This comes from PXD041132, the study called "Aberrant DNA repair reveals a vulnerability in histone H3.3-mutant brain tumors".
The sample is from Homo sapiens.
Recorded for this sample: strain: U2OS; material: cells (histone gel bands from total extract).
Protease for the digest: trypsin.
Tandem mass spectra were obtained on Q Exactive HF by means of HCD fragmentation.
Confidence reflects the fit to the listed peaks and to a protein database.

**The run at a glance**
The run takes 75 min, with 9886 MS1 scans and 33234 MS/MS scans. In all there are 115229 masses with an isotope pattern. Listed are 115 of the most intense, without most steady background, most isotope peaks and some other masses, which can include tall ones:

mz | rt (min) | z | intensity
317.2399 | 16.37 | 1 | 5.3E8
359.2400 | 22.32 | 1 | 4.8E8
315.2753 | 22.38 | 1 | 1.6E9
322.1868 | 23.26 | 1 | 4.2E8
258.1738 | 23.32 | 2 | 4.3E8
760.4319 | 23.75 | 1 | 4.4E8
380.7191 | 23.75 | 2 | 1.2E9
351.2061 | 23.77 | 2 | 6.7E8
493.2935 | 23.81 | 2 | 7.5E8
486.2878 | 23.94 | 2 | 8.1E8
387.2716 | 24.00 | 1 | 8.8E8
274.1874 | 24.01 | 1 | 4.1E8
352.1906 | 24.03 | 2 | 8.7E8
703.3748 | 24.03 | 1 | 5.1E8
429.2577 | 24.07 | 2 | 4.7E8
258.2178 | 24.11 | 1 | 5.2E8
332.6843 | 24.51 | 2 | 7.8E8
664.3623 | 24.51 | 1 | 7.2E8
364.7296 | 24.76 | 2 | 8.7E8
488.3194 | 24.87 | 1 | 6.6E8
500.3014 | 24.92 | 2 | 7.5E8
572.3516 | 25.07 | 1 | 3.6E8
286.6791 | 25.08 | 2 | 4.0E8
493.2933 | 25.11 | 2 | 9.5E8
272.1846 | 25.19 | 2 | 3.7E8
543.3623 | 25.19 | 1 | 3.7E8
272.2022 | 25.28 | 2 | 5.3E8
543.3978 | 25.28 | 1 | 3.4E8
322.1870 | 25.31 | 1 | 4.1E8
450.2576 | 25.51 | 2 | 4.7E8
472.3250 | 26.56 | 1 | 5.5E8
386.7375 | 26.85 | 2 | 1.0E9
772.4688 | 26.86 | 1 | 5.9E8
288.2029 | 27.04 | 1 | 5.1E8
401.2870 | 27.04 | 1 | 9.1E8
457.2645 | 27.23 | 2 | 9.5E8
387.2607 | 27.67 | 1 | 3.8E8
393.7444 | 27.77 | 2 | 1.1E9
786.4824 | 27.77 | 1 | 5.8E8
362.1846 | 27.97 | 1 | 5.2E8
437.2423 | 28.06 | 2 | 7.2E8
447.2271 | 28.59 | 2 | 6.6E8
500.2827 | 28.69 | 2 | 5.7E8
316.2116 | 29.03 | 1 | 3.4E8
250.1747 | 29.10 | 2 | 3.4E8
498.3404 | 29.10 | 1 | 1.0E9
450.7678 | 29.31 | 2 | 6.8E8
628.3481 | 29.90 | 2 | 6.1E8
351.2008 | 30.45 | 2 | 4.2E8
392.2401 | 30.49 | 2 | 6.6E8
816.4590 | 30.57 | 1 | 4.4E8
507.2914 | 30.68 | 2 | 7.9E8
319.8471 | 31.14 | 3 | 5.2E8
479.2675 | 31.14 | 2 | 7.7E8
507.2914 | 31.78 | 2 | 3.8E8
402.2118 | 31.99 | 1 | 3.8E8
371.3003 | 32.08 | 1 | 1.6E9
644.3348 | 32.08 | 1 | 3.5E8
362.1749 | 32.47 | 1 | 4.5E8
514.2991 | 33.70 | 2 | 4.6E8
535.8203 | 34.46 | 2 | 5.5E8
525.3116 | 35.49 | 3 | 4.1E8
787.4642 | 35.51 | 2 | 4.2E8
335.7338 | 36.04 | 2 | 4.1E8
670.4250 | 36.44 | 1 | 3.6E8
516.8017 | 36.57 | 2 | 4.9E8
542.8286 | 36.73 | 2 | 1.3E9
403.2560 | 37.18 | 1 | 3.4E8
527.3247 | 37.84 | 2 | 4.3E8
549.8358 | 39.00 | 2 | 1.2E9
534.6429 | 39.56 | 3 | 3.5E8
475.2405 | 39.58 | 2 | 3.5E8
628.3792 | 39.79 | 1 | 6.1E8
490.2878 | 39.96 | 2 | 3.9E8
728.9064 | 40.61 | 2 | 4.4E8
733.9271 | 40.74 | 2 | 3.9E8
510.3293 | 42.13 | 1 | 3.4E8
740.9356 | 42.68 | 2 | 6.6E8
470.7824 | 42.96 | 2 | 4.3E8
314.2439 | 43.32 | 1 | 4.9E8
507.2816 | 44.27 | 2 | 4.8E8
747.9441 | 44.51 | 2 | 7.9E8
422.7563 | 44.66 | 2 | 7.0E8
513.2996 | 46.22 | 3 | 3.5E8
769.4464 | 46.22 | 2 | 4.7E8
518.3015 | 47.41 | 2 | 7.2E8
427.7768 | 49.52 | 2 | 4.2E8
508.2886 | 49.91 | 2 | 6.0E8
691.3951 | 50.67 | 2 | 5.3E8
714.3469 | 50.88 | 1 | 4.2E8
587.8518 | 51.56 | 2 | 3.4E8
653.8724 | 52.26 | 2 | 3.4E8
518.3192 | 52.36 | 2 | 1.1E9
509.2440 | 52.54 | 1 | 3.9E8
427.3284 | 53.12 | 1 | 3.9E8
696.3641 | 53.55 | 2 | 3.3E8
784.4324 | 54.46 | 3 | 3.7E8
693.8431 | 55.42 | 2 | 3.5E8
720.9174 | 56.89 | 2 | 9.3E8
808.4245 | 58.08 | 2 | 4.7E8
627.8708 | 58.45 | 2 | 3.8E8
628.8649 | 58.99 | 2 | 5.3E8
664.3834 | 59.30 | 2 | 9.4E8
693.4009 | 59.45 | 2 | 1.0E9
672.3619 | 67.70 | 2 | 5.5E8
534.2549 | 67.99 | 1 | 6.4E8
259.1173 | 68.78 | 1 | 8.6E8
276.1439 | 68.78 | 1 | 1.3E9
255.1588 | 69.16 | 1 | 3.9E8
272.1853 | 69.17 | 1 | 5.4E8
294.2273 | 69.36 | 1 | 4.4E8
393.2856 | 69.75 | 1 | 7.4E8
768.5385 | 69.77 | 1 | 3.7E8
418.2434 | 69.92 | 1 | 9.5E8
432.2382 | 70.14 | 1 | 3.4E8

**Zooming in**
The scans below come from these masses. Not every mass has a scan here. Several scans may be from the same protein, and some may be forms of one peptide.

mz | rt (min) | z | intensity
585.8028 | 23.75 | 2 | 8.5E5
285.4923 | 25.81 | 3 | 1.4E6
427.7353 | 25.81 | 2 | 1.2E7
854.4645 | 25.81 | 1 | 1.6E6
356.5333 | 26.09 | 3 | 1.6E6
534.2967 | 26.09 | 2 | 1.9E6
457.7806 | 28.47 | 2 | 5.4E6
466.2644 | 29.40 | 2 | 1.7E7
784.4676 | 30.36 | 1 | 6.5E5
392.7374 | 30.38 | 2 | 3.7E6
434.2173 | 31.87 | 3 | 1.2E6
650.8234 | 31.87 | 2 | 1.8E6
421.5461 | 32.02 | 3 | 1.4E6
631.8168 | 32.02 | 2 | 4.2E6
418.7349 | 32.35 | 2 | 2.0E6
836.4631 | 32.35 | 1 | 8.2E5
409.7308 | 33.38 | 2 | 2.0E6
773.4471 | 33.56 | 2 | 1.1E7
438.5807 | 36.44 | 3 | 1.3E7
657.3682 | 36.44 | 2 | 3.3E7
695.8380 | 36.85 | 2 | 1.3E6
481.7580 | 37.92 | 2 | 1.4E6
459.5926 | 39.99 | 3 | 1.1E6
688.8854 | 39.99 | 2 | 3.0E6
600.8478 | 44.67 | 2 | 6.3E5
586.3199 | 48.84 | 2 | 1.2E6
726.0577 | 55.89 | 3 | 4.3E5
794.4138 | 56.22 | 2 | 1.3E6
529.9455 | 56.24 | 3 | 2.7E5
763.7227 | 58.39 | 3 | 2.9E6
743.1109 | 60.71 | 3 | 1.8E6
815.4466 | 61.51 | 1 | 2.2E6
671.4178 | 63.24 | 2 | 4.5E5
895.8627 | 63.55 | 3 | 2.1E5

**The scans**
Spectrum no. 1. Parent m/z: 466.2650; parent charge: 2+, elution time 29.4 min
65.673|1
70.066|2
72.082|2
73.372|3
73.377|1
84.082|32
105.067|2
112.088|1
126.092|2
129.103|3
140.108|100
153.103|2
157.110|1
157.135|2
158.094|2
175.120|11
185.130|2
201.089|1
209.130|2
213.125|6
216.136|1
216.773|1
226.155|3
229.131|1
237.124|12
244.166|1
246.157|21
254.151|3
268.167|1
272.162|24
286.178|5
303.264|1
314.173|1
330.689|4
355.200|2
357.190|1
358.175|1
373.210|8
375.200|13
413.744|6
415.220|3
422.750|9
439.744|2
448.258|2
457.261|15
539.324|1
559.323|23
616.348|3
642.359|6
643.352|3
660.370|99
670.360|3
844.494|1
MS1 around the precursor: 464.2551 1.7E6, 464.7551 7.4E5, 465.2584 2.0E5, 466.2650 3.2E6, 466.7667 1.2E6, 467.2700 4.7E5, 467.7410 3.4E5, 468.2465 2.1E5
Putative peptide: SK[Propionyl]TK[Propionyl]EAR
Est. probability: 0.90
Source protein: Large ribosomal subunit protein eL19 (RPL19, P84098)
Explained peaks: y1+ (175.120), y2+ (246.157), y3+ (375.200), y4+ (559.323), y5+ (660.370), y5++ (330.689), y6+ (844.494), y6++ (422.750), b2+ (272.162), b3+ (373.210), y1-H2O+ (157.110), y1-NH3+ (158.094), y2-NH3+ (229.131), y3-H2O+ (357.190), y3-NH3+ (358.175), y5-H2O+ (642.359), y6-H2O++ (413.744), b2-H2O+ (254.151), b3-H2O+ (355.200), b4-H2O+ (539.324), a2+ (244.166), parent-H2O++ (457.261), internal EA (201.089), internal K[Propionyl]T-H2O (268.167), internal K[Propionyl]T (286.178), internal K[Propionyl]E (314.173), internal TK[Propionyl]E (415.220), Imm-R-NH3 (112.088)

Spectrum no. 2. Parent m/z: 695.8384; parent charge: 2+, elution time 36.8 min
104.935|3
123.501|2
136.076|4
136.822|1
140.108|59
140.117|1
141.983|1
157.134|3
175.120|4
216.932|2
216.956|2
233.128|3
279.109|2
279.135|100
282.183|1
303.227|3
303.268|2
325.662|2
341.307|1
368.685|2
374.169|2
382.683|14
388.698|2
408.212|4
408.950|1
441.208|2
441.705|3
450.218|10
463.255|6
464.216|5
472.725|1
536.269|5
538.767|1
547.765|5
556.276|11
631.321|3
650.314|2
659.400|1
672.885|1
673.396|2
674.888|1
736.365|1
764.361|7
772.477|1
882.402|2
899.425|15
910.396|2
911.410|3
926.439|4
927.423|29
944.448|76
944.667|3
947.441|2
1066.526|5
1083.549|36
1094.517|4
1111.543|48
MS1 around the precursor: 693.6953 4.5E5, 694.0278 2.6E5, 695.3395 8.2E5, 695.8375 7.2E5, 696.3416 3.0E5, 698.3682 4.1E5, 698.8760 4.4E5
Putative peptide: RGGHQNNYK[Propionyl]PY via the M+1 peak
Est. probability: 0.90
Source protein: Isoform 3 of Heterogeneous nuclear ribonucleoprotein A/B (HNRNPAB, Q99729-3) (or a close relative)
Explained peaks: y2+ (279.135), y3+ (463.255), b4+ (408.212), b5+ (536.269), b6+ (650.314), b6++ (325.662), b7+ (764.361), b7++ (382.683), b8+ (927.423), b8++ (464.216), b9+ (1111.543), b9++ (556.276), b7-NH3++ (374.169), b8-NH3+ (910.396), b9-NH3+ (1094.517), b9-NH3++ (547.765), a7+ (736.365), a8+ (899.425), a9+ (1083.549), internal K[Propionyl]P (282.183), Imm-Y (136.076)

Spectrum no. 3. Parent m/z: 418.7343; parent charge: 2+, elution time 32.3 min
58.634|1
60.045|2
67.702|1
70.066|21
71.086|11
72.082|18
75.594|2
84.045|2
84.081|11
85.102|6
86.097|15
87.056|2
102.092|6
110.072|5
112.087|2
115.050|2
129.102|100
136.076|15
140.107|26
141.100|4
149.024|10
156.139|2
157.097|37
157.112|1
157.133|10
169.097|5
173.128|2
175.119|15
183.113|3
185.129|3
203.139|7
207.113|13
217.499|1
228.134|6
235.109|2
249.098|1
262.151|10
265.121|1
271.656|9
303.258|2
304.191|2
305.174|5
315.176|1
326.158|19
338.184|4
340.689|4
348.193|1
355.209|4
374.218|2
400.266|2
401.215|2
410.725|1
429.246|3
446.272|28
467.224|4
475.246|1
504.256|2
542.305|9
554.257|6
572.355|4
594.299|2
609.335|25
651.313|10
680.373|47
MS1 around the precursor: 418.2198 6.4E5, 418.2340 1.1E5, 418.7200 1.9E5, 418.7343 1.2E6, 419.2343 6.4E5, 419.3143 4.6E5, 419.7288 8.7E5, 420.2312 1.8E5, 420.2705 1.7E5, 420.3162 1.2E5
Putative peptide: GVAYK[Propionyl]SR
Est. probability: 0.90
Source protein: Transcription elongation factor SPT4 (SUPT4H1, P63272)
Explained peaks: y1+ (175.119), y2+ (262.151), y3+ (446.272), y4+ (609.335), y4++ (305.174), y5+ (680.373), y5++ (340.689), b2+ (157.097), b3+ (228.134), y3-NH3+ (429.246), a2+ (129.102), internal AY-CO (207.113), internal AY (235.109), internal YK[Propionyl] (348.193), Imm-S (60.045), Imm-V (72.082), Imm-R-NH3 (112.087), Imm-Y (136.076)

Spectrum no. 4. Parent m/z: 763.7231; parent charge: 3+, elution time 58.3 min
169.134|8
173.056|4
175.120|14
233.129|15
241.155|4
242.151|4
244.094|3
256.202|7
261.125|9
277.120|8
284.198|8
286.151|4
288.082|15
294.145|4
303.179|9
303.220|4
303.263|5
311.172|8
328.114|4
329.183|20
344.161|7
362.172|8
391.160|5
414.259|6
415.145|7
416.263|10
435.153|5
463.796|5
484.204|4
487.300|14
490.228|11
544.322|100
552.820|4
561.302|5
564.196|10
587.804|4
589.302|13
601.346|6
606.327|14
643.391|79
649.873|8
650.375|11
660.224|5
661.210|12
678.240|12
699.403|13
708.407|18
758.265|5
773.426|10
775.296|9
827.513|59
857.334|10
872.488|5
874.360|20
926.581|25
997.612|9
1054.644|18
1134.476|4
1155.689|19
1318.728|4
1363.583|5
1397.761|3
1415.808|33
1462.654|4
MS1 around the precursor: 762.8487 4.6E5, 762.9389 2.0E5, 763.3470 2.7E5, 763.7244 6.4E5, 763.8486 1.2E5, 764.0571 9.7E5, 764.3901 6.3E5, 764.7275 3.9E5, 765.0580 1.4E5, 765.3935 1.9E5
Putative peptide: DGDFENPVPYTGAVK[Propionyl]VGAIQR
Est. probability: 0.90
Source protein: Endoplasmic reticulum resident protein 29 (ERP29, P30040)
Explained peaks: y1+ (175.120), y2+ (303.179), y3+ (416.263), y4+ (487.300), y5+ (544.322), y6+ (643.391), y7+ (827.513), y7++ (414.259), y8+ (926.581), y8++ (463.796), y9+ (997.612), y10+ (1054.644), y11+ (1155.689), y13+ (1415.808), y13++ (708.407), b2+ (173.056), b3+ (288.082), b4+ (435.153), b5+ (564.196), b6+ (678.240), b7+ (775.296), b8+ (874.360), b10+ (1134.476), b13+ (1363.583), b14+ (1462.654), y2-NH3+ (286.151), y13-H2O++ (699.403), b6-H2O+ (660.224), b6-NH3+ (661.210), b7-NH3+ (758.265), b8-NH3+ (857.334), internal PY-CO (233.129), internal IQ (242.151), internal EN (244.094), internal VK[Propionyl]-CO (256.202), internal PY (261.125), internal FE (277.120), internal VK[Propionyl] (284.198), internal NPV (311.172), internal TGAV (329.183), internal PYT-H2O (344.161), internal PYT (362.172), internal FEN (391.160), internal PYTGA (490.228), internal PYTGAV (589.302)

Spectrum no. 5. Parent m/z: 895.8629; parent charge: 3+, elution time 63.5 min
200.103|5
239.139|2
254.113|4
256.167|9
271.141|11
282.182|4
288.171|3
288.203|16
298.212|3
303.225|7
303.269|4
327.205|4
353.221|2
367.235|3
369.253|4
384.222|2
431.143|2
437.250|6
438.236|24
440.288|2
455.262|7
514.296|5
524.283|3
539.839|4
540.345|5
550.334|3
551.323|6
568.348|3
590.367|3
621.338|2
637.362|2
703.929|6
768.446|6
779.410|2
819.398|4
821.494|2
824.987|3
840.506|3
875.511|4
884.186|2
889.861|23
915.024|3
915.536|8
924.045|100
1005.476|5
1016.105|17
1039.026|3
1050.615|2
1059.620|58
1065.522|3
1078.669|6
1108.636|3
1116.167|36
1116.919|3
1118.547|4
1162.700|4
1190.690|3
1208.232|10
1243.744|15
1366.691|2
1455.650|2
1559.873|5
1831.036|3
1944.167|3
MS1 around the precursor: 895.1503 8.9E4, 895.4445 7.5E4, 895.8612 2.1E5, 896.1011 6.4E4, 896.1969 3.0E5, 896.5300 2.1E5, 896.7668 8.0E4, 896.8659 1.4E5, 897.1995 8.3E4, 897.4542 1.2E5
Putative peptide: QAAK[Propionyl]LSK[Propionyl]PTLENLTPVVLRPEIR
Est. probability: 0.90
Source protein: Caspase-9 (CASP9, P55211)
Explained peaks: y2+ (288.203), y4+ (514.296), y9+ (1078.669), y9++ (539.839), y10++ (590.367), y12++ (703.929), y13++ (768.446), y14++ (824.987), y15++ (875.511), y16++ (924.045), y17++ (1016.105), y18++ (1059.620), y19++ (1116.167), y20++ (1208.232), y21++ (1243.744), b2+ (200.103), b3+ (271.141), b4+ (455.262), b5+ (568.348), y10-NH3+ (1162.700), y16-H2O++ (915.024), y16-NH3++ (915.536), y18-H2O++ (1050.615), b3-NH3+ (254.113), b4-H2O+ (437.250), b4-NH3+ (438.236), b5-H2O+ (550.334), b5-NH3+ (551.323), b6-H2O+ (637.362), b7-H2O+ (821.494), b21-H2O++ (1190.690), parent-H2O+++ (889.861), internal AK[Propionyl] (256.167), internal K[Propionyl]P (282.182), internal K[Propionyl]L (298.212), internal AAK[Propionyl] (327.205), internal AK[Propionyl]L (369.253), internal AAK[Propionyl]L (440.288), y9++ 13C (540.345)

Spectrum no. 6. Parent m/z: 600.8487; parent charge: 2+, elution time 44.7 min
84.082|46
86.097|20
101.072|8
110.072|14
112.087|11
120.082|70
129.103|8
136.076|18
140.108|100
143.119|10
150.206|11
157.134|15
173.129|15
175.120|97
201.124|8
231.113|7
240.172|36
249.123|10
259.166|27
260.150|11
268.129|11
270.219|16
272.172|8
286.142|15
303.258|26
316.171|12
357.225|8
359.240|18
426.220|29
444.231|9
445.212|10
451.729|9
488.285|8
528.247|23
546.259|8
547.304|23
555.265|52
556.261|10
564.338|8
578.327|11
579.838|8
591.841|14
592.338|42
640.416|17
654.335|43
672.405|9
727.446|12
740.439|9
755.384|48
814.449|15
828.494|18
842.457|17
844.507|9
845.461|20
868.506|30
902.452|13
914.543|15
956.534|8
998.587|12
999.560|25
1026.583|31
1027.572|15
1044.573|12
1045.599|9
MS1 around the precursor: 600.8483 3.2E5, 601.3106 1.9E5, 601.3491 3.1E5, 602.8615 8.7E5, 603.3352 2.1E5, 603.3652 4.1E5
Putative peptide: K[Propionyl]MQLRELAR
Est. probability: 0.90
Source protein: Splicing factor 1 (SF1, Q15637)
Explained peaks: y1+ (175.120), y3+ (359.240), y4+ (488.285), b2+ (316.171), b3+ (444.231), b6+ (842.457), b8+ (1026.583), y6-NH3+ (740.439), y7-NH3+ (868.506), y8-NH3+ (999.560), b3-H2O+ (426.220), a1+ (157.134), a8+ (998.587), parent-H2O++ (591.841), parent-NH3++ (592.338), Imm-L/I (86.097), Imm-Q (101.072), Imm-R-NH3 (112.087)

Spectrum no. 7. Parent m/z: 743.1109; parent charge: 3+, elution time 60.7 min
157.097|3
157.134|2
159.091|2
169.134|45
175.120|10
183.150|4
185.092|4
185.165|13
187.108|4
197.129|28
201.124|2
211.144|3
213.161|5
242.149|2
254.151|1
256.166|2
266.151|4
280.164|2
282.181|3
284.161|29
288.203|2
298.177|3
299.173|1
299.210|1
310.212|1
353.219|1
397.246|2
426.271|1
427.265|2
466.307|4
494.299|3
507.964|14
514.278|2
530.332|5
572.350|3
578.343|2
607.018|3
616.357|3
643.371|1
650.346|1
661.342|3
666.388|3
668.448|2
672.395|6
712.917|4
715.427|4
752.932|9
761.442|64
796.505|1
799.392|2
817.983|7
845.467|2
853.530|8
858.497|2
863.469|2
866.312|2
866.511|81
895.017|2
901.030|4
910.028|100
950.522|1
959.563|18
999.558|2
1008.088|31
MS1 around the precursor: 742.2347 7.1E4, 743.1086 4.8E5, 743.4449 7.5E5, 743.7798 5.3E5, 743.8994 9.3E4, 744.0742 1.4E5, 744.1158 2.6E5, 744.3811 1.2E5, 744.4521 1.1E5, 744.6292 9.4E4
Putative peptide: LVPVSPLPPK[Propionyl]AALSRDEILR
Est. probability: 0.80
Source protein: Adenylyltransferase and sulfurtransferase MOCS3 (MOCS3, O95396), if the peptide is right
Explained peaks: y1+ (175.120), y2+ (288.203), y4+ (530.332), y12++ (712.917), y13++ (761.442), y14++ (817.983), y15++ (866.511), y16++ (910.028), y17++ (959.563), y18++ (1008.088), y18+++ (672.395), b2+ (213.161), b3+ (310.212), y13-NH3++ (752.932), y16-H2O++ (901.030), a2+ (185.165), internal SP-CO (157.097), internal VP-CO (169.134), internal PL-CO (183.150), internal SP (185.092), internal VS (187.108), internal VP (197.129), internal LS (201.124), internal PL (211.144), internal K[Propionyl]A (256.166), internal PVS-H2O (266.151), internal SPL-H2O (280.164), internal PK[Propionyl] (282.181), internal PVS (284.161), internal SPL (298.177), internal PK[Propionyl]A (353.219), internal VSPL (397.246), internal PVSPL (494.299)

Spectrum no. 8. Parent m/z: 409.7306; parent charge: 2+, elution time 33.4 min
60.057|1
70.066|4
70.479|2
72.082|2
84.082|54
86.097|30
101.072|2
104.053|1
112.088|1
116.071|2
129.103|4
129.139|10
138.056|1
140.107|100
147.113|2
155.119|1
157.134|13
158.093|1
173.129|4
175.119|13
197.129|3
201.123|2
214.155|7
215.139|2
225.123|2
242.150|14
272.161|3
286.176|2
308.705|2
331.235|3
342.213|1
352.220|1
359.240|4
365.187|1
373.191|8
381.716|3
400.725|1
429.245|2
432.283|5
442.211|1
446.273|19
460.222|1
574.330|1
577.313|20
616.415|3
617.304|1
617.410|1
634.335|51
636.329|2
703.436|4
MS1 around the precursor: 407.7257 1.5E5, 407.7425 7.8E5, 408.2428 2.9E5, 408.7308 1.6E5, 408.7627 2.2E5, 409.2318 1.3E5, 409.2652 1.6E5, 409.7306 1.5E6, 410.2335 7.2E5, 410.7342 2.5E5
Putative peptide: AVAMSK[Propionyl]R
Est. probability: 0.90
Source protein: RNA-binding protein 14 (RBM14, Q96PK6)
Explained peaks: y1+ (175.119), y2+ (359.240), y3+ (446.273), y4+ (577.313), b3+ (242.150), b4+ (373.191), b5+ (460.222), y1-NH3+ (158.093), y2-NH3+ (342.213), y3-NH3+ (429.245), b5-H2O+ (442.211), a3+ (214.155), parent-H2O++ (400.725), Imm-V (72.082), Imm-M (104.053), Imm-R-NH3 (112.088)

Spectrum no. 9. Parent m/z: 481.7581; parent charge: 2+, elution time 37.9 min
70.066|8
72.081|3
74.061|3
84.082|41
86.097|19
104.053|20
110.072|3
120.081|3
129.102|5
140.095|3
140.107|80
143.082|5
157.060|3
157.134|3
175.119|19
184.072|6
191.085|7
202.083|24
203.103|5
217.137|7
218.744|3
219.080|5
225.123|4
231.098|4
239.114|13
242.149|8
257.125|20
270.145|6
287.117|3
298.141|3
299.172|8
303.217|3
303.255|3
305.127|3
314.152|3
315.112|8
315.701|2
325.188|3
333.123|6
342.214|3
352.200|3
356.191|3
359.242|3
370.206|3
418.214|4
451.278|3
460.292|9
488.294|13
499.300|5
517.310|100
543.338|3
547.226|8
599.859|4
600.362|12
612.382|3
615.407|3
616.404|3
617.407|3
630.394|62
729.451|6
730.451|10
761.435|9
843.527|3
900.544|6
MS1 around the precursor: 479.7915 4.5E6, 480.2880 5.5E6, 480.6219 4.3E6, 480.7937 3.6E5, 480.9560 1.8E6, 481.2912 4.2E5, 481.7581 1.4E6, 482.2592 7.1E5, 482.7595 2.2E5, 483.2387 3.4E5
Putative peptide: GGSMLGTK[Propionyl]R
Est. probability: 0.90
Source protein: ATP-dependent 6-phosphofructokinase, liver type (PFKL, P17858)
Explained peaks: y1+ (175.119), y2+ (359.242), y3+ (460.292), y4+ (517.310), y5+ (630.394), y5++ (315.701), y6+ (761.435), b3+ (202.083), b4+ (333.123), y2-NH3+ (342.214), y4-H2O+ (499.300), y5-H2O+ (612.382), b3-H2O+ (184.072), b4-H2O+ (315.112), a4+ (305.127), internal SM-CO (191.085), internal SM (219.080), Imm-T (74.061), Imm-L/I (86.097), Imm-M (104.053)

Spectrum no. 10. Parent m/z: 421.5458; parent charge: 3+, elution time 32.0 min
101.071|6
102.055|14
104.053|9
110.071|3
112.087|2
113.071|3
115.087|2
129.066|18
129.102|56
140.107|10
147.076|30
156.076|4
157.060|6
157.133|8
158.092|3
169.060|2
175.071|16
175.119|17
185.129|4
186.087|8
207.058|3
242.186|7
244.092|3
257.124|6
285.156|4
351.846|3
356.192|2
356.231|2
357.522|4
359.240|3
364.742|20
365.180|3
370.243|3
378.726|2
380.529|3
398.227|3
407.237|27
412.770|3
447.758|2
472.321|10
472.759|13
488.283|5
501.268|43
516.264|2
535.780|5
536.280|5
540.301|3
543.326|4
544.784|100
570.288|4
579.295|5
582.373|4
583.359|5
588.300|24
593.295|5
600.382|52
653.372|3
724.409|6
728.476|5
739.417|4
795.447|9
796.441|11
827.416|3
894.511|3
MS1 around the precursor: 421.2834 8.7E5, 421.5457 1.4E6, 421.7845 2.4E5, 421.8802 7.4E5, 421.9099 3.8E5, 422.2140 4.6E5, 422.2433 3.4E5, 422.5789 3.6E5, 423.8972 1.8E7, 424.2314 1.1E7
Putative peptide: SSSGMGGRAPLSR
Est. probability: 0.99
Source protein: RNA binding motif protein, X-linked-like-1 (RBMXL1, Q96E39)
Explained peaks: y1+ (175.119), y5+ (543.326), y7++ (378.726), y8++ (407.237), y9++ (472.759), y10++ (501.268), y11++ (544.784), y12++ (588.300), b2+ (175.071), y1-NH3+ (158.092), y7-NH3+ (739.417), y8-NH3+ (796.441), y11-H2O++ (535.780), y12-H2O++ (579.295), b2-H2O+ (157.060), b3-H2O+ (244.092), a2+ (147.076), Imm-M (104.053), Imm-R-NH3 (112.087), y11-H2O++ 13C (536.280)

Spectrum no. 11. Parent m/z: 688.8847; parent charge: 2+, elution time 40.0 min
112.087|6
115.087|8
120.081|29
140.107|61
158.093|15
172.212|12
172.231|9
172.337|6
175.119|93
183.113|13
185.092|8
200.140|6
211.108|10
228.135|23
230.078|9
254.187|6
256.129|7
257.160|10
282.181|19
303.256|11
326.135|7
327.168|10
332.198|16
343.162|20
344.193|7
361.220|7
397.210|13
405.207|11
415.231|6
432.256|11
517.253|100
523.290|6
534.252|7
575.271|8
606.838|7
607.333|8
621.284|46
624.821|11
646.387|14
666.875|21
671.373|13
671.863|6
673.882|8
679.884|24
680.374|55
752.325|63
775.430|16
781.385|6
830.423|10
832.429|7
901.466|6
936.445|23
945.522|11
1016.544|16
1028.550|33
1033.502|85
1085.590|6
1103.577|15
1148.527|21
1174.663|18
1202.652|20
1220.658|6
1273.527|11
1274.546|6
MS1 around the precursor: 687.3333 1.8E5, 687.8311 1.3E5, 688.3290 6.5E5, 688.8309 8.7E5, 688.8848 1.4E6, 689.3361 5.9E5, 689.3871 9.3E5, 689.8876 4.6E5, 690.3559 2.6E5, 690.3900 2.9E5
Putative peptide: FK[Propionyl]NRETIASVR
Est. probability: 0.90
Source protein: DNA-directed RNA polymerase II subunit RPB4 (POLR2D, O15514)
Explained peaks: y1+ (175.119), y3+ (361.220), y4+ (432.256), y6+ (646.387), y7+ (775.430), y9++ (523.290), b2+ (332.198), b6+ (832.429), b7+ (945.522), b8+ (1016.544), b9+ (1103.577), b10+ (1202.652), y1-NH3+ (158.093), y2-NH3+ (257.160), y3-NH3+ (344.193), y4-NH3+ (415.231), y9-NH3+ (1028.550), y10-NH3++ (606.838), a10+ (1174.663), parent-H2O++ (679.884), parent-NH3++ (680.374), Imm-R-NH3 (112.087), Imm-F (120.081)

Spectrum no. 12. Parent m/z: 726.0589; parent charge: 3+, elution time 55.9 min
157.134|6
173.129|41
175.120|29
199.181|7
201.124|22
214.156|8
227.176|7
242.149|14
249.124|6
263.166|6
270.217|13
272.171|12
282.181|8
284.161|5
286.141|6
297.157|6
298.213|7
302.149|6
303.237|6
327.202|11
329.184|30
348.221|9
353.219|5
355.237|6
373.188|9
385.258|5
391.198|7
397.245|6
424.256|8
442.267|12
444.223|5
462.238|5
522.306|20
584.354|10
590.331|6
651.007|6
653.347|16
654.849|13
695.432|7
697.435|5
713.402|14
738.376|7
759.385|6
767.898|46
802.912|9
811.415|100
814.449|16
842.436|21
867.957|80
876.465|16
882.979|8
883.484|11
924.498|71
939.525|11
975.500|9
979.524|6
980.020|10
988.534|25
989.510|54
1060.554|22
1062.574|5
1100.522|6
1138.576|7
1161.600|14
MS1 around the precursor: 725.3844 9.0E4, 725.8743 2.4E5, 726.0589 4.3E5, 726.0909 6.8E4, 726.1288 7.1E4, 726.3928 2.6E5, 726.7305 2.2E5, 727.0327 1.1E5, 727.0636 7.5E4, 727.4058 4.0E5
Putative peptide: SLQLLSPEERVSVTDYK[Propionyl]R
Est. probability: 0.85
Source protein: Adenylyltransferase and sulfurtransferase MOCS3 (MOCS3, O95396)
Explained peaks: y1+ (175.120), y3+ (522.306), y5+ (738.376), y9++ (590.331), y10++ (654.849), y12++ (767.898), y13++ (811.415), y14++ (867.957), y15++ (924.498), y16++ (988.534), b2+ (201.124), b3+ (329.184), b4+ (442.267), y12-NH3++ (759.385), y16-NH3++ (980.020), b4-H2O+ (424.256), b9-H2O+ (979.524), a2+ (173.129), internal LL-CO (199.181), internal LQ-CO (214.156), internal LL (227.176), internal LQ (242.149), internal LQL (355.237)

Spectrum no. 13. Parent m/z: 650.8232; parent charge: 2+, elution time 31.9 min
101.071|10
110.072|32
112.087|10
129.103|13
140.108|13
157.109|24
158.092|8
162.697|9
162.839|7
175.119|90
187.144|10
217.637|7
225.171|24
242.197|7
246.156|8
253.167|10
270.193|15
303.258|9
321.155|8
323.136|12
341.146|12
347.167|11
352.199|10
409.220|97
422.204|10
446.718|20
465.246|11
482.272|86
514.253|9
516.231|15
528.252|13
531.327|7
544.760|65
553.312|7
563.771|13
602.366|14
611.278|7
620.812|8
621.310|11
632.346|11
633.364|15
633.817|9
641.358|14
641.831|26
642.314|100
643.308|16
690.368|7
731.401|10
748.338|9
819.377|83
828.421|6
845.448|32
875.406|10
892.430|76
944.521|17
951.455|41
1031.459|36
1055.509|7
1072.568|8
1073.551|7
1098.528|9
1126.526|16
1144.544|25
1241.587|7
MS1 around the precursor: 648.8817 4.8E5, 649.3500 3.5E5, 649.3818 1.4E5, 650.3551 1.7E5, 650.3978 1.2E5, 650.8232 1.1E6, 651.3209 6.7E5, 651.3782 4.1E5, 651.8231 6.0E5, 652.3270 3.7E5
Putative peptide: RLPDAHSDYAR
Est. probability: 0.99
Source protein: RNA-binding protein 14 (RBM14, Q96PK6)
Explained peaks: y1+ (175.119), y2+ (246.156), y3+ (409.220), y5+ (611.278), y6+ (748.338), y7+ (819.377), y9+ (1031.459), y9++ (516.231), y10+ (1144.544), b2+ (270.193), b4+ (482.272), b5+ (553.312), b6+ (690.368), b8+ (892.430), b8++ (446.718), b9+ (1055.509), b9++ (528.252), b10+ (1126.526), b10++ (563.771), y1-H2O+ (157.109), y1-NH3+ (158.092), b2-NH3+ (253.167), b4-NH3+ (465.246), b8-NH3+ (875.406), a2+ (242.197), a10+ (1098.528), parent-NH3++ (642.314), Imm-H (110.072), Imm-R-NH3 (112.087)

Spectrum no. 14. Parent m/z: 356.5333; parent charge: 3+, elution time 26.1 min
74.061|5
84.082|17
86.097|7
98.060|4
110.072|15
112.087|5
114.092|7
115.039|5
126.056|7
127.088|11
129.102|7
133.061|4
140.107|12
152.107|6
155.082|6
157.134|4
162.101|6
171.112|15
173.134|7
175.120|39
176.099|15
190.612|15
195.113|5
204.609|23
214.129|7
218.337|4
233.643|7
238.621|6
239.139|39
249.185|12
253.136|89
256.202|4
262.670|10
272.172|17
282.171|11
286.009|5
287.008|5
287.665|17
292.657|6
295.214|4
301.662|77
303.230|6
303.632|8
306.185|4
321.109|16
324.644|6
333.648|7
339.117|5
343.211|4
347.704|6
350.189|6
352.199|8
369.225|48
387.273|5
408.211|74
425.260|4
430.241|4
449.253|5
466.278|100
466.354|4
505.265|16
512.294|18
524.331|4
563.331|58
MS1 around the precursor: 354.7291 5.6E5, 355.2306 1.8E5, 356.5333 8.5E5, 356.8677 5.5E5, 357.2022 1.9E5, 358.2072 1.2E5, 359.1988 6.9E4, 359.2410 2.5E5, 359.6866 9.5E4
Putative peptide: GRHGPPPPPR
Est. probability: 0.99
Source protein: RNA binding motif protein, X-linked-like-1 (RBMXL1, Q96E39)
Explained peaks: y1+ (175.120), y2+ (272.172), y3+ (369.225), y4+ (466.278), y4++ (233.643), y5+ (563.331), y5++ (282.171), b2+ (214.129), b3++ (176.099), b4+ (408.211), b4++ (204.609), b5+ (505.265), b5++ (253.136), b6++ (301.662), b7++ (350.189), y3-NH3+ (352.199), y4-NH3+ (449.253), b6-H2O++ (292.657), internal GP-CO (127.088), internal GP (155.082), internal PP (195.113), Imm-H (110.072), Imm-R-NH3 (112.087)

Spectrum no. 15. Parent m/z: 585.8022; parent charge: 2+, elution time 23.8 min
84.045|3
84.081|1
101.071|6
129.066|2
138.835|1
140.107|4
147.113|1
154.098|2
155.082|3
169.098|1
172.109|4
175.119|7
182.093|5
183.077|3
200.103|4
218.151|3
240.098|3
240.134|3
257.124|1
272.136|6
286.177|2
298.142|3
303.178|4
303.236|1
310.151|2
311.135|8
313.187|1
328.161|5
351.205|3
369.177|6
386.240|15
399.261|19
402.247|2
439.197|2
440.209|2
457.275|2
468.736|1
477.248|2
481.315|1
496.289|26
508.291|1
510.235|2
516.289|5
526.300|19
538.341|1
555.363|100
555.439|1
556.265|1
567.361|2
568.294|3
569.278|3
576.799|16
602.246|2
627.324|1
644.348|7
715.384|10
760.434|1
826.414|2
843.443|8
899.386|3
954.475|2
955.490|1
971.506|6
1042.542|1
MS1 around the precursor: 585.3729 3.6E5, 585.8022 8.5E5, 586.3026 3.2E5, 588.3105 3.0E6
Putative peptide: QAQQAQNVQR
Est. probability: 0.99
Source protein: Suppressor of SWI4 1 homolog (PPAN, Q9NQ55)
Explained peaks: y1+ (175.119), y2+ (303.178), y3+ (402.247), y4+ (516.289), y5+ (644.348), y6+ (715.384), y7+ (843.443), y8+ (971.506), y9+ (1042.542), b2+ (200.103), b3+ (328.161), y5-NH3+ (627.324), y7-NH3+ (826.414), y8-NH3+ (954.475), b2-H2O+ (182.093), b2-NH3+ (183.077), b3-H2O+ (310.151), b3-NH3+ (311.135), b4-NH3+ (439.197), b5-NH3+ (510.235), a1+ (101.071), a2+ (172.109), parent-H2O++ (576.799), Imm-Q-NH3 (84.045)

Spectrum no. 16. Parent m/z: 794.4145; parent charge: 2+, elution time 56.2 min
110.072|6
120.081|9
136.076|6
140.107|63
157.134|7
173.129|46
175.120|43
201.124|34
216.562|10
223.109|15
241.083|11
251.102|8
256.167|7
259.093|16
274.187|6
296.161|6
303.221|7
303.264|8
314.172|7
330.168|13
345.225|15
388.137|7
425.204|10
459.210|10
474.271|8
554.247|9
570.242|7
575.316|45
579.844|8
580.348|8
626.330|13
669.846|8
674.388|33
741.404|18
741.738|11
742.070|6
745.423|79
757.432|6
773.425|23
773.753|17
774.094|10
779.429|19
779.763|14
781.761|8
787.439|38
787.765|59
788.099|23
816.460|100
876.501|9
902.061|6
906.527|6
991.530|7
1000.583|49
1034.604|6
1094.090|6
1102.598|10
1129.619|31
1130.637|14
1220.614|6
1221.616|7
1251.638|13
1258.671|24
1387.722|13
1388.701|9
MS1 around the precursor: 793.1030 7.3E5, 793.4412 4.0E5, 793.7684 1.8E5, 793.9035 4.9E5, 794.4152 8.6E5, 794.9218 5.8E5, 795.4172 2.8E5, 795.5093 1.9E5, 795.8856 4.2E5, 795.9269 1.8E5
Putative peptide: SLEEEK[Propionyl]AAVTEAVR
Est. probability: 0.90
Source protein: Serine--tRNA ligase, mitochondrial (SARS2, Q9NP81)
Explained peaks: y1+ (175.120), y2+ (274.187), y3+ (345.225), y4+ (474.271), y5+ (575.316), y6+ (674.388), y7+ (745.423), y8+ (816.460), y9+ (1000.583), y10+ (1129.619), y11+ (1258.671), y12+ (1387.722), b2+ (201.124), b3+ (330.168), b4+ (459.210), b5-H2O+ (570.242), a2+ (173.129), internal EE-H2O (241.083), internal K[Propionyl]A (256.167), internal EE (259.093), internal EK[Propionyl]-H2O (296.161), internal EK[Propionyl] (314.172), internal EEE (388.137)

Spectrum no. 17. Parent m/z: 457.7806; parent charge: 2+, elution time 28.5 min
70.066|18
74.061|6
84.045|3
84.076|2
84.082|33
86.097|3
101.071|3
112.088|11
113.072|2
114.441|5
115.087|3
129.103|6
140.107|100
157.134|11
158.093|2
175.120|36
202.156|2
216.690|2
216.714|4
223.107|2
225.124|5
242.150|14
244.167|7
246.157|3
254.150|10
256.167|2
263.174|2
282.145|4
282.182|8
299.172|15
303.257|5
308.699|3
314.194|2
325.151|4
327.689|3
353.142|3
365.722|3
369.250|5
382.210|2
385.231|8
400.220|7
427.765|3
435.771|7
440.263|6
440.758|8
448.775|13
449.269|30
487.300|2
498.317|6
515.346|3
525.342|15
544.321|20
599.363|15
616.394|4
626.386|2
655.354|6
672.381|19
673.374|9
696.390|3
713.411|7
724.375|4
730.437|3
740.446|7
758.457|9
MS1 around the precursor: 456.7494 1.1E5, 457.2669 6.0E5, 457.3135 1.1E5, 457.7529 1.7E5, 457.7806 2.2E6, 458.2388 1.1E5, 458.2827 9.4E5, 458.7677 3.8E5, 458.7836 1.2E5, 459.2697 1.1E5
Putative peptide: K[Propionyl]NTLARR
Est. probability: 0.80
Not ruled out: [Propionyl]-KNTLARR (0.05)
The fragments leave the site open.
Source protein: Large ribosomal subunit protein eL19 (RPL19, P84098)
Explained peaks (top candidate): y1+ (175.120), y4+ (515.346), y5+ (616.394), y5++ (308.699), y6+ (730.437), y6++ (365.722), b2+ (299.172), b3+ (400.220), b6+ (740.446), y1-NH3+ (158.093), y2-NH3+ (314.194), y3-NH3+ (385.231), y4-NH3+ (498.317), y5-NH3+ (599.363), y6-NH3+ (713.411), b2-NH3+ (282.145), b3-H2O+ (382.210), a1+ (157.134), parent-H2O++ (448.775), parent-NH3++ (449.269), Imm-T (74.061), Imm-L/I (86.097), Imm-R-NH3 (112.088)

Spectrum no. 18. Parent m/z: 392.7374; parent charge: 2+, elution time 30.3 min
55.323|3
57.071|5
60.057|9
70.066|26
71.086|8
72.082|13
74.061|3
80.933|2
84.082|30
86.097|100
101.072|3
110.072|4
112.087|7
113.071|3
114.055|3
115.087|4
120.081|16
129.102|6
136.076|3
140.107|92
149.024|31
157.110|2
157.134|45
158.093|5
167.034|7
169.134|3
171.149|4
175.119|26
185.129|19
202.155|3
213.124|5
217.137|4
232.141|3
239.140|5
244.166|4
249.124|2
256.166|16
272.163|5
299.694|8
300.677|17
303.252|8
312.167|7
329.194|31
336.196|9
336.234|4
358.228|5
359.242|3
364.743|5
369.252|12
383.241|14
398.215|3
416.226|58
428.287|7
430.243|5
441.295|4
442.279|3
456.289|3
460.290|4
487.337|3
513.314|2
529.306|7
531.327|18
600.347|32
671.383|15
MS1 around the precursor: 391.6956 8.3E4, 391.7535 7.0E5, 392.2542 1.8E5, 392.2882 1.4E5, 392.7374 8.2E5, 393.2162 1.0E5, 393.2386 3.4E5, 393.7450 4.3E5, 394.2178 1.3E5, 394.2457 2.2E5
Putative peptide: LAK[Propionyl]SPGR
Est. probability: 0.90
Source protein: Suppressor of SWI4 1 homolog (PPAN, Q9NQ55)
Explained peaks: y1+ (175.119), y2+ (232.141), y3+ (329.194), y4+ (416.226), y5+ (600.347), y5++ (300.677), y6+ (671.383), y6++ (336.196), b2+ (185.129), b3+ (369.252), y1-H2O+ (157.110), y1-NH3+ (158.093), y3-NH3+ (312.167), y4-H2O+ (398.215), a2+ (157.134), internal K[Propionyl]S-CO (244.166), internal AK[Propionyl] (256.166), internal K[Propionyl]S (272.163), Imm-P (70.066), Imm-L/I (86.097), Imm-R-NH3 (112.087)

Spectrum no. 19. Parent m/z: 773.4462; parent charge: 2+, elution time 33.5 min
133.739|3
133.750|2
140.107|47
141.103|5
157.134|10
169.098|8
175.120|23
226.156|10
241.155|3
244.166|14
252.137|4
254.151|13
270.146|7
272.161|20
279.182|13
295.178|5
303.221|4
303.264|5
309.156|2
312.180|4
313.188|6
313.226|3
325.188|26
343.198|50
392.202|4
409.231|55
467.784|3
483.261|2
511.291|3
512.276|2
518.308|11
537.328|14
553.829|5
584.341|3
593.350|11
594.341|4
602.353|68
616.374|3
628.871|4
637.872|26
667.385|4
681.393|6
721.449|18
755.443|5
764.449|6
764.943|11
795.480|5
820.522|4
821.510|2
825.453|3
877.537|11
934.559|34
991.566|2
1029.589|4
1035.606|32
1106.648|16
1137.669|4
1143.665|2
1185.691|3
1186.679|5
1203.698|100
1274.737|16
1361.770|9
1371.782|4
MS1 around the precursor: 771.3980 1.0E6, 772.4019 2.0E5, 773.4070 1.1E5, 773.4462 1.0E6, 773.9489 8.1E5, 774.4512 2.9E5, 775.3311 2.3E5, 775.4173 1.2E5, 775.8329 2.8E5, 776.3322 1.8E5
Putative peptide: [Propionyl]-KSAPATGGVK[Propionyl]KPHR
Est. probability: 0.40
Not ruled out: K[Propionyl]SAPATGGVK[Propionyl]KPHR (0.30); K[Propionyl]SAPATGGVKK[Propionyl]PHR (0.20)
The fragments leave the site open.
Source protein: Histone H3.1 (H3C1, P68431) (or a close relative)
Explained peaks (top candidate): y1+ (175.120), y2+ (312.180), y3+ (409.231), y4+ (537.328), y5+ (721.449), y6+ (820.522), y7+ (877.537), y8+ (934.559), y8++ (467.784), y9+ (1035.606), y9++ (518.308), y10+ (1106.648), y10++ (553.829), y11+ (1203.698), y11++ (602.353), y12+ (1274.737), y12++ (637.872), y13+ (1361.770), y13++ (681.393), b2+ (272.161), b3+ (343.198), b5+ (511.291), b9+ (825.453), b11+ (1137.669), b13+ (1371.782), y3-NH3+ (392.202), y11-H2O+ (1185.691), y11-NH3+ (1186.679), y11-H2O++ (593.350), y12-H2O++ (628.871), b2-H2O+ (254.151), b3-H2O+ (325.188), b10-H2O+ (991.566), a1+ (157.134), a2+ (244.166), parent-H2O++ (764.449), parent-NH3++ (764.943), internal AP-CO (141.103), internal AP (169.098), internal KP (226.156), internal PAT-H2O (252.137), internal PAT (270.146), internal K[Propionyl]K (313.226), internal PATGGV (483.261)

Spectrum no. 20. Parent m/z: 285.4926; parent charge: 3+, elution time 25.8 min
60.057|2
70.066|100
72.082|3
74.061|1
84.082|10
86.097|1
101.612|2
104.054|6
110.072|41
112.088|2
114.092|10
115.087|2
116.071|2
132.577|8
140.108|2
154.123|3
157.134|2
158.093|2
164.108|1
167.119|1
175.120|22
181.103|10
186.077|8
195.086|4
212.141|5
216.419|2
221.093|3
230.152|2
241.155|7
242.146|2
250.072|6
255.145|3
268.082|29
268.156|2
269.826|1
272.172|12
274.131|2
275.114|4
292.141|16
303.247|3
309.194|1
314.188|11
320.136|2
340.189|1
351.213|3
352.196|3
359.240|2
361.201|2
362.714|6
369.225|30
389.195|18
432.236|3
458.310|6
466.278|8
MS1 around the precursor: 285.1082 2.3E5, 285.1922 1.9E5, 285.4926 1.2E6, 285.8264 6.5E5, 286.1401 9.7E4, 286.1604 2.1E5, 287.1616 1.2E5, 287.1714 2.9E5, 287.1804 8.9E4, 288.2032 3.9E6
Relative to scan 14, the neutral mass is about 213.12 Da lighter. Shared peaks include scan 14's y1+, y2+, y3+ and y4+. Moved by the same mass: that scan's b4+ to 195.086 (b2+ here), b5+ to 292.141 (b3+ here).
Putative peptide: HGPPPPPR
Est. probability: 0.99
Source protein: RNA binding motif protein, X-linked-like-1 (RBMXL1, Q96E39)
Explained peaks: y1+ (175.120), y2+ (272.172), y3+ (369.225), y4+ (466.278), b2+ (195.086), b3+ (292.141), b4+ (389.195), y1-NH3+ (158.093), y2-NH3+ (255.145), y3-H2O+ (351.213), y3-NH3+ (352.196), b3-H2O+ (274.131), a4+ (361.201), Imm-P (70.066), Imm-H (110.072), Imm-R-NH3 (112.088)

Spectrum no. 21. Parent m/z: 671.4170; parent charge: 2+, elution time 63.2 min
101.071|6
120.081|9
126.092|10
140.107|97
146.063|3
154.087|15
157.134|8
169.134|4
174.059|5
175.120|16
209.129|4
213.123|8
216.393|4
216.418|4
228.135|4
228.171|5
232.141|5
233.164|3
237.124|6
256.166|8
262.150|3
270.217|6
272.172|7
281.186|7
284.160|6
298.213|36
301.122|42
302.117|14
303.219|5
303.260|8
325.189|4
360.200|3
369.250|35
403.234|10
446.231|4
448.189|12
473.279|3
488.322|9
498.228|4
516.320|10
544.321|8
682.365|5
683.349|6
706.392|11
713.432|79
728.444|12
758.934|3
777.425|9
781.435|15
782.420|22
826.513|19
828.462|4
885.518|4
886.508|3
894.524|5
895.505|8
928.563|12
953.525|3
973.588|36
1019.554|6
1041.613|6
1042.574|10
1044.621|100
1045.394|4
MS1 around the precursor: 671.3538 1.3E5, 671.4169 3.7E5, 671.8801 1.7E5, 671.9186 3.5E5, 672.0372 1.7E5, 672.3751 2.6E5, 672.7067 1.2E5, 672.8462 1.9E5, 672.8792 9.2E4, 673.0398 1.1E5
Putative peptide: LK[Propionyl]AFIPQLLSR
Est. probability: 0.90
Source protein: Insulin-degrading enzyme (IDE, P14735)
Explained peaks: y1+ (175.120), y2+ (262.150), y4+ (488.322), y6+ (713.432), y7+ (826.513), y8+ (973.588), y9+ (1044.621), b2+ (298.213), b3+ (369.250), b4+ (516.320), b2-NH3+ (281.186), a2+ (270.217), internal K[Propionyl]A-CO (228.171), internal K[Propionyl]A (256.166), internal K[Propionyl]AF (403.234), Imm-Q (101.071), Imm-F (120.081)

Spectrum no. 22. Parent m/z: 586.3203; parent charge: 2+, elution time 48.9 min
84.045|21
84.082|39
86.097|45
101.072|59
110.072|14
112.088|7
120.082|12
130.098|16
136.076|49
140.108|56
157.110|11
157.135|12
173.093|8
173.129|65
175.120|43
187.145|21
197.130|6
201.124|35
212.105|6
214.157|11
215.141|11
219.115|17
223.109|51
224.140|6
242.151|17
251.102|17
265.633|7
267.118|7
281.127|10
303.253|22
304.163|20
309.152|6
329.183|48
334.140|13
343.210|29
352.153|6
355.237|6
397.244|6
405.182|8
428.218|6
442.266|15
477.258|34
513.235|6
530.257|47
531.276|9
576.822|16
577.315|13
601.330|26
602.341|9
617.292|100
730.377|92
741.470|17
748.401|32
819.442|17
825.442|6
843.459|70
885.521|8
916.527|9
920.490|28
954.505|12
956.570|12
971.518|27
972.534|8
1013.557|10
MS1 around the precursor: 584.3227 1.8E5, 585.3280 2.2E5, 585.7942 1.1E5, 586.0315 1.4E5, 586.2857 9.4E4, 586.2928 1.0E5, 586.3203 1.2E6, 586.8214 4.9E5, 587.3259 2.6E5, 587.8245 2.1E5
Against scan 12, the neutral mass is about 1004.53 Da lighter. The peaks in common include scan 12's b2+, b3+, b4+ and y1+. Shifted by that mass, divided by the ion's charge: that scan's y13++ to 309.152 (y5++ here).
Putative peptide: SLQLLSPEER
Est. probability: 0.99
Source protein: Adenylyltransferase and sulfurtransferase MOCS3 (MOCS3, O95396)
Explained peaks: y1+ (175.120), y2+ (304.163), y4+ (530.257), y5+ (617.292), y5++ (309.152), y6+ (730.377), y7+ (843.459), y8+ (971.518), b2+ (201.124), b3+ (329.183), b4+ (442.266), y1-H2O+ (157.110), y4-NH3+ (513.235), y7-H2O+ (825.442), y8-H2O++ (477.258), a2+ (173.129), parent-H2O++ (577.315), internal LQ-CO (214.157), internal LQ (242.151), internal LQL (355.237), Imm-E-H2O (84.045), Imm-L/I (86.097), Imm-Q (101.072), Imm-R-NH3 (112.088)

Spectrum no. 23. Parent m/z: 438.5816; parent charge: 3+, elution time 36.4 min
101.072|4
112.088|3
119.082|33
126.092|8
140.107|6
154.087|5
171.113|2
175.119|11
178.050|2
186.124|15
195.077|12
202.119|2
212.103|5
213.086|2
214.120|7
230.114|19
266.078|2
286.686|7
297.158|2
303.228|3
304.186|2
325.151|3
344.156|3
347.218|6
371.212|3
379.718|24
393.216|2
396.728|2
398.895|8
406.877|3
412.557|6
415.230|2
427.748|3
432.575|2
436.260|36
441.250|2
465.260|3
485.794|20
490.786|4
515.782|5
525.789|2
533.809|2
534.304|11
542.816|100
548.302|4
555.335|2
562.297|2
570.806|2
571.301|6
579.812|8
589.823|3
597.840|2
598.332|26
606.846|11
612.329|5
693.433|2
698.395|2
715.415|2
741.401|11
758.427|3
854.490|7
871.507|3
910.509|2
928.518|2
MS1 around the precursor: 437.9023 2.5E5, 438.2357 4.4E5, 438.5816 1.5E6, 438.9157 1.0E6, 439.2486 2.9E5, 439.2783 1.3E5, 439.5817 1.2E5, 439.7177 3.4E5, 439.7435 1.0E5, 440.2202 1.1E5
Putative peptide: TQNVLGEK[Propionyl]GRR
Est. probability: 0.90
Source protein: Small ribosomal subunit protein uS3 (RPS3, P23396)
Explained peaks: y1+ (175.119), y4++ (286.686), y6+ (758.427), y6++ (379.718), y7+ (871.507), y7++ (436.260), y8++ (485.794), y9++ (542.816), y10++ (606.846), b2+ (230.114), b3+ (344.156), y3-NH3+ (371.212), y4-NH3+ (555.335), y6-NH3+ (741.401), y7-NH3+ (854.490), y7-NH3++ (427.748), y9-H2O++ (533.809), y9-NH3++ (534.304), y10-H2O++ (597.840), y10-NH3++ (598.332), b2-H2O+ (212.103), b2-NH3+ (213.086), a2+ (202.119), parent-H2O+++ (432.575), internal LG (171.113), internal NV-CO (186.124), internal NV (214.120), Imm-Q (101.072), Imm-R-NH3 (112.088)

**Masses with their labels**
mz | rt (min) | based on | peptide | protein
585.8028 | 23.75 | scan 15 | QAQQAQNVQR | PPAN
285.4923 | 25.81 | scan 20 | HGPPPPPR | RBMXL1
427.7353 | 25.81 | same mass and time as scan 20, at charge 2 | HGPPPPPR | RBMXL1
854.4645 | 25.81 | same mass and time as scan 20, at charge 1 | HGPPPPPR | RBMXL1
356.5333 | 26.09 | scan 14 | GRHGPPPPPR | RBMXL1
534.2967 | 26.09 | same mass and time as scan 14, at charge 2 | GRHGPPPPPR | RBMXL1
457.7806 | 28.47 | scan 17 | K[Propionyl]NTLARR (site uncertain) | RPL19
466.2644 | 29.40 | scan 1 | SK[Propionyl]TK[Propionyl]EAR | RPL19
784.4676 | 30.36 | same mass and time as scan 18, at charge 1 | LAK[Propionyl]SPGR | PPAN
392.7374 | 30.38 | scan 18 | LAK[Propionyl]SPGR | PPAN
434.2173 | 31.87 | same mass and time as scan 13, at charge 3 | RLPDAHSDYAR | RBM14
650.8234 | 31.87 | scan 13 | RLPDAHSDYAR | RBM14
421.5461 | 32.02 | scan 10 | SSSGMGGRAPLSR | RBMXL1
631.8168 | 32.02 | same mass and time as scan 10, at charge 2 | SSSGMGGRAPLSR | RBMXL1
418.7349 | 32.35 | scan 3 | GVAYK[Propionyl]SR | SUPT4H1
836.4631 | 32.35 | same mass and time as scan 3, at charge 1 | GVAYK[Propionyl]SR | SUPT4H1
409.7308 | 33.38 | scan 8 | AVAMSK[Propionyl]R | RBM14
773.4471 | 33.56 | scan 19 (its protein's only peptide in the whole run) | [Propionyl]-KSAPATGGVK[Propionyl]KPHR (site uncertain) | H3C1 (or a close relative) (rests on one peptide)
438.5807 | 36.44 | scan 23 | TQNVLGEK[Propionyl]GRR | RPS3
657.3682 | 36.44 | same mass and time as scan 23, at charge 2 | TQNVLGEK[Propionyl]GRR | RPS3
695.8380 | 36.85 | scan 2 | RGGHQNNYK[Propionyl]PY via the M+1 peak | HNRNPAB (or a close relative)
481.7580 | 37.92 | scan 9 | GGSMLGTK[Propionyl]R | PFKL
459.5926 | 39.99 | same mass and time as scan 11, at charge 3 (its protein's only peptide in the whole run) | FK[Propionyl]NRETIASVR | POLR2D (rests on one peptide)
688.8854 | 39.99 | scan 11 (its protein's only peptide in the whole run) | FK[Propionyl]NRETIASVR | POLR2D (rests on one peptide)
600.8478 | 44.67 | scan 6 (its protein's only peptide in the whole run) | K[Propionyl]MQLRELAR | SF1 (rests on one peptide)
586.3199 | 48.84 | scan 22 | SLQLLSPEER | MOCS3
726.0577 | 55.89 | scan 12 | SLQLLSPEERVSVTDYK[Propionyl]R | MOCS3
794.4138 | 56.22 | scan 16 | SLEEEK[Propionyl]AAVTEAVR | SARS2
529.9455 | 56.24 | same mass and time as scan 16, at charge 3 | SLEEEK[Propionyl]AAVTEAVR | SARS2
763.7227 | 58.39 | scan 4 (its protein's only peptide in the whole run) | DGDFENPVPYTGAVK[Propionyl]VGAIQR | ERP29 (rests on one peptide)
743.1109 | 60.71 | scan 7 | LVPVSPLPPK[Propionyl]AALSRDEILR (uncertain) | MOCS3, if the peptide is right
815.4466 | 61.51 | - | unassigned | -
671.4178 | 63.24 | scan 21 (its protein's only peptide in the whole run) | LK[Propionyl]AFIPQLLSR | IDE (rests on one peptide)
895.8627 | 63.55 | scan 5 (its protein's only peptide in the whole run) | QAAK[Propionyl]LSK[Propionyl]PTLENLTPVVLRPEIR | CASP9 (rests on one peptide)

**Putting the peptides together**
- Scans 1 and 17: 2 peptides of Large ribosomal subunit protein eL19 (RPL19, P84098). These scans cover residues 65-71 and 164-170 of its 196 residues.
- Scans 8 and 13: 2 peptides of RNA-binding protein 14 (RBM14, Q96PK6). These scans cover residues 595-601 and 637-647 of its 669 residues.
- Scans 10, 14 and 20: 3 peptides of RNA binding motif protein, X-linked-like-1 (RBMXL1, Q96E39). These scans cover residues 92-101 and 173-185 of its 390 residues.
- Scans 12 and 22: 2 peptides of Adenylyltransferase and sulfurtransferase MOCS3 (MOCS3, O95396). These scans cover residues 326-343 of its 460 residues. Scan 7 may belong here too.
- Scans 15 and 18: 2 peptides of Suppressor of SWI4 1 homolog (PPAN, Q9NQ55). These scans cover residues 326-335 and 411-417 of its 473 residues.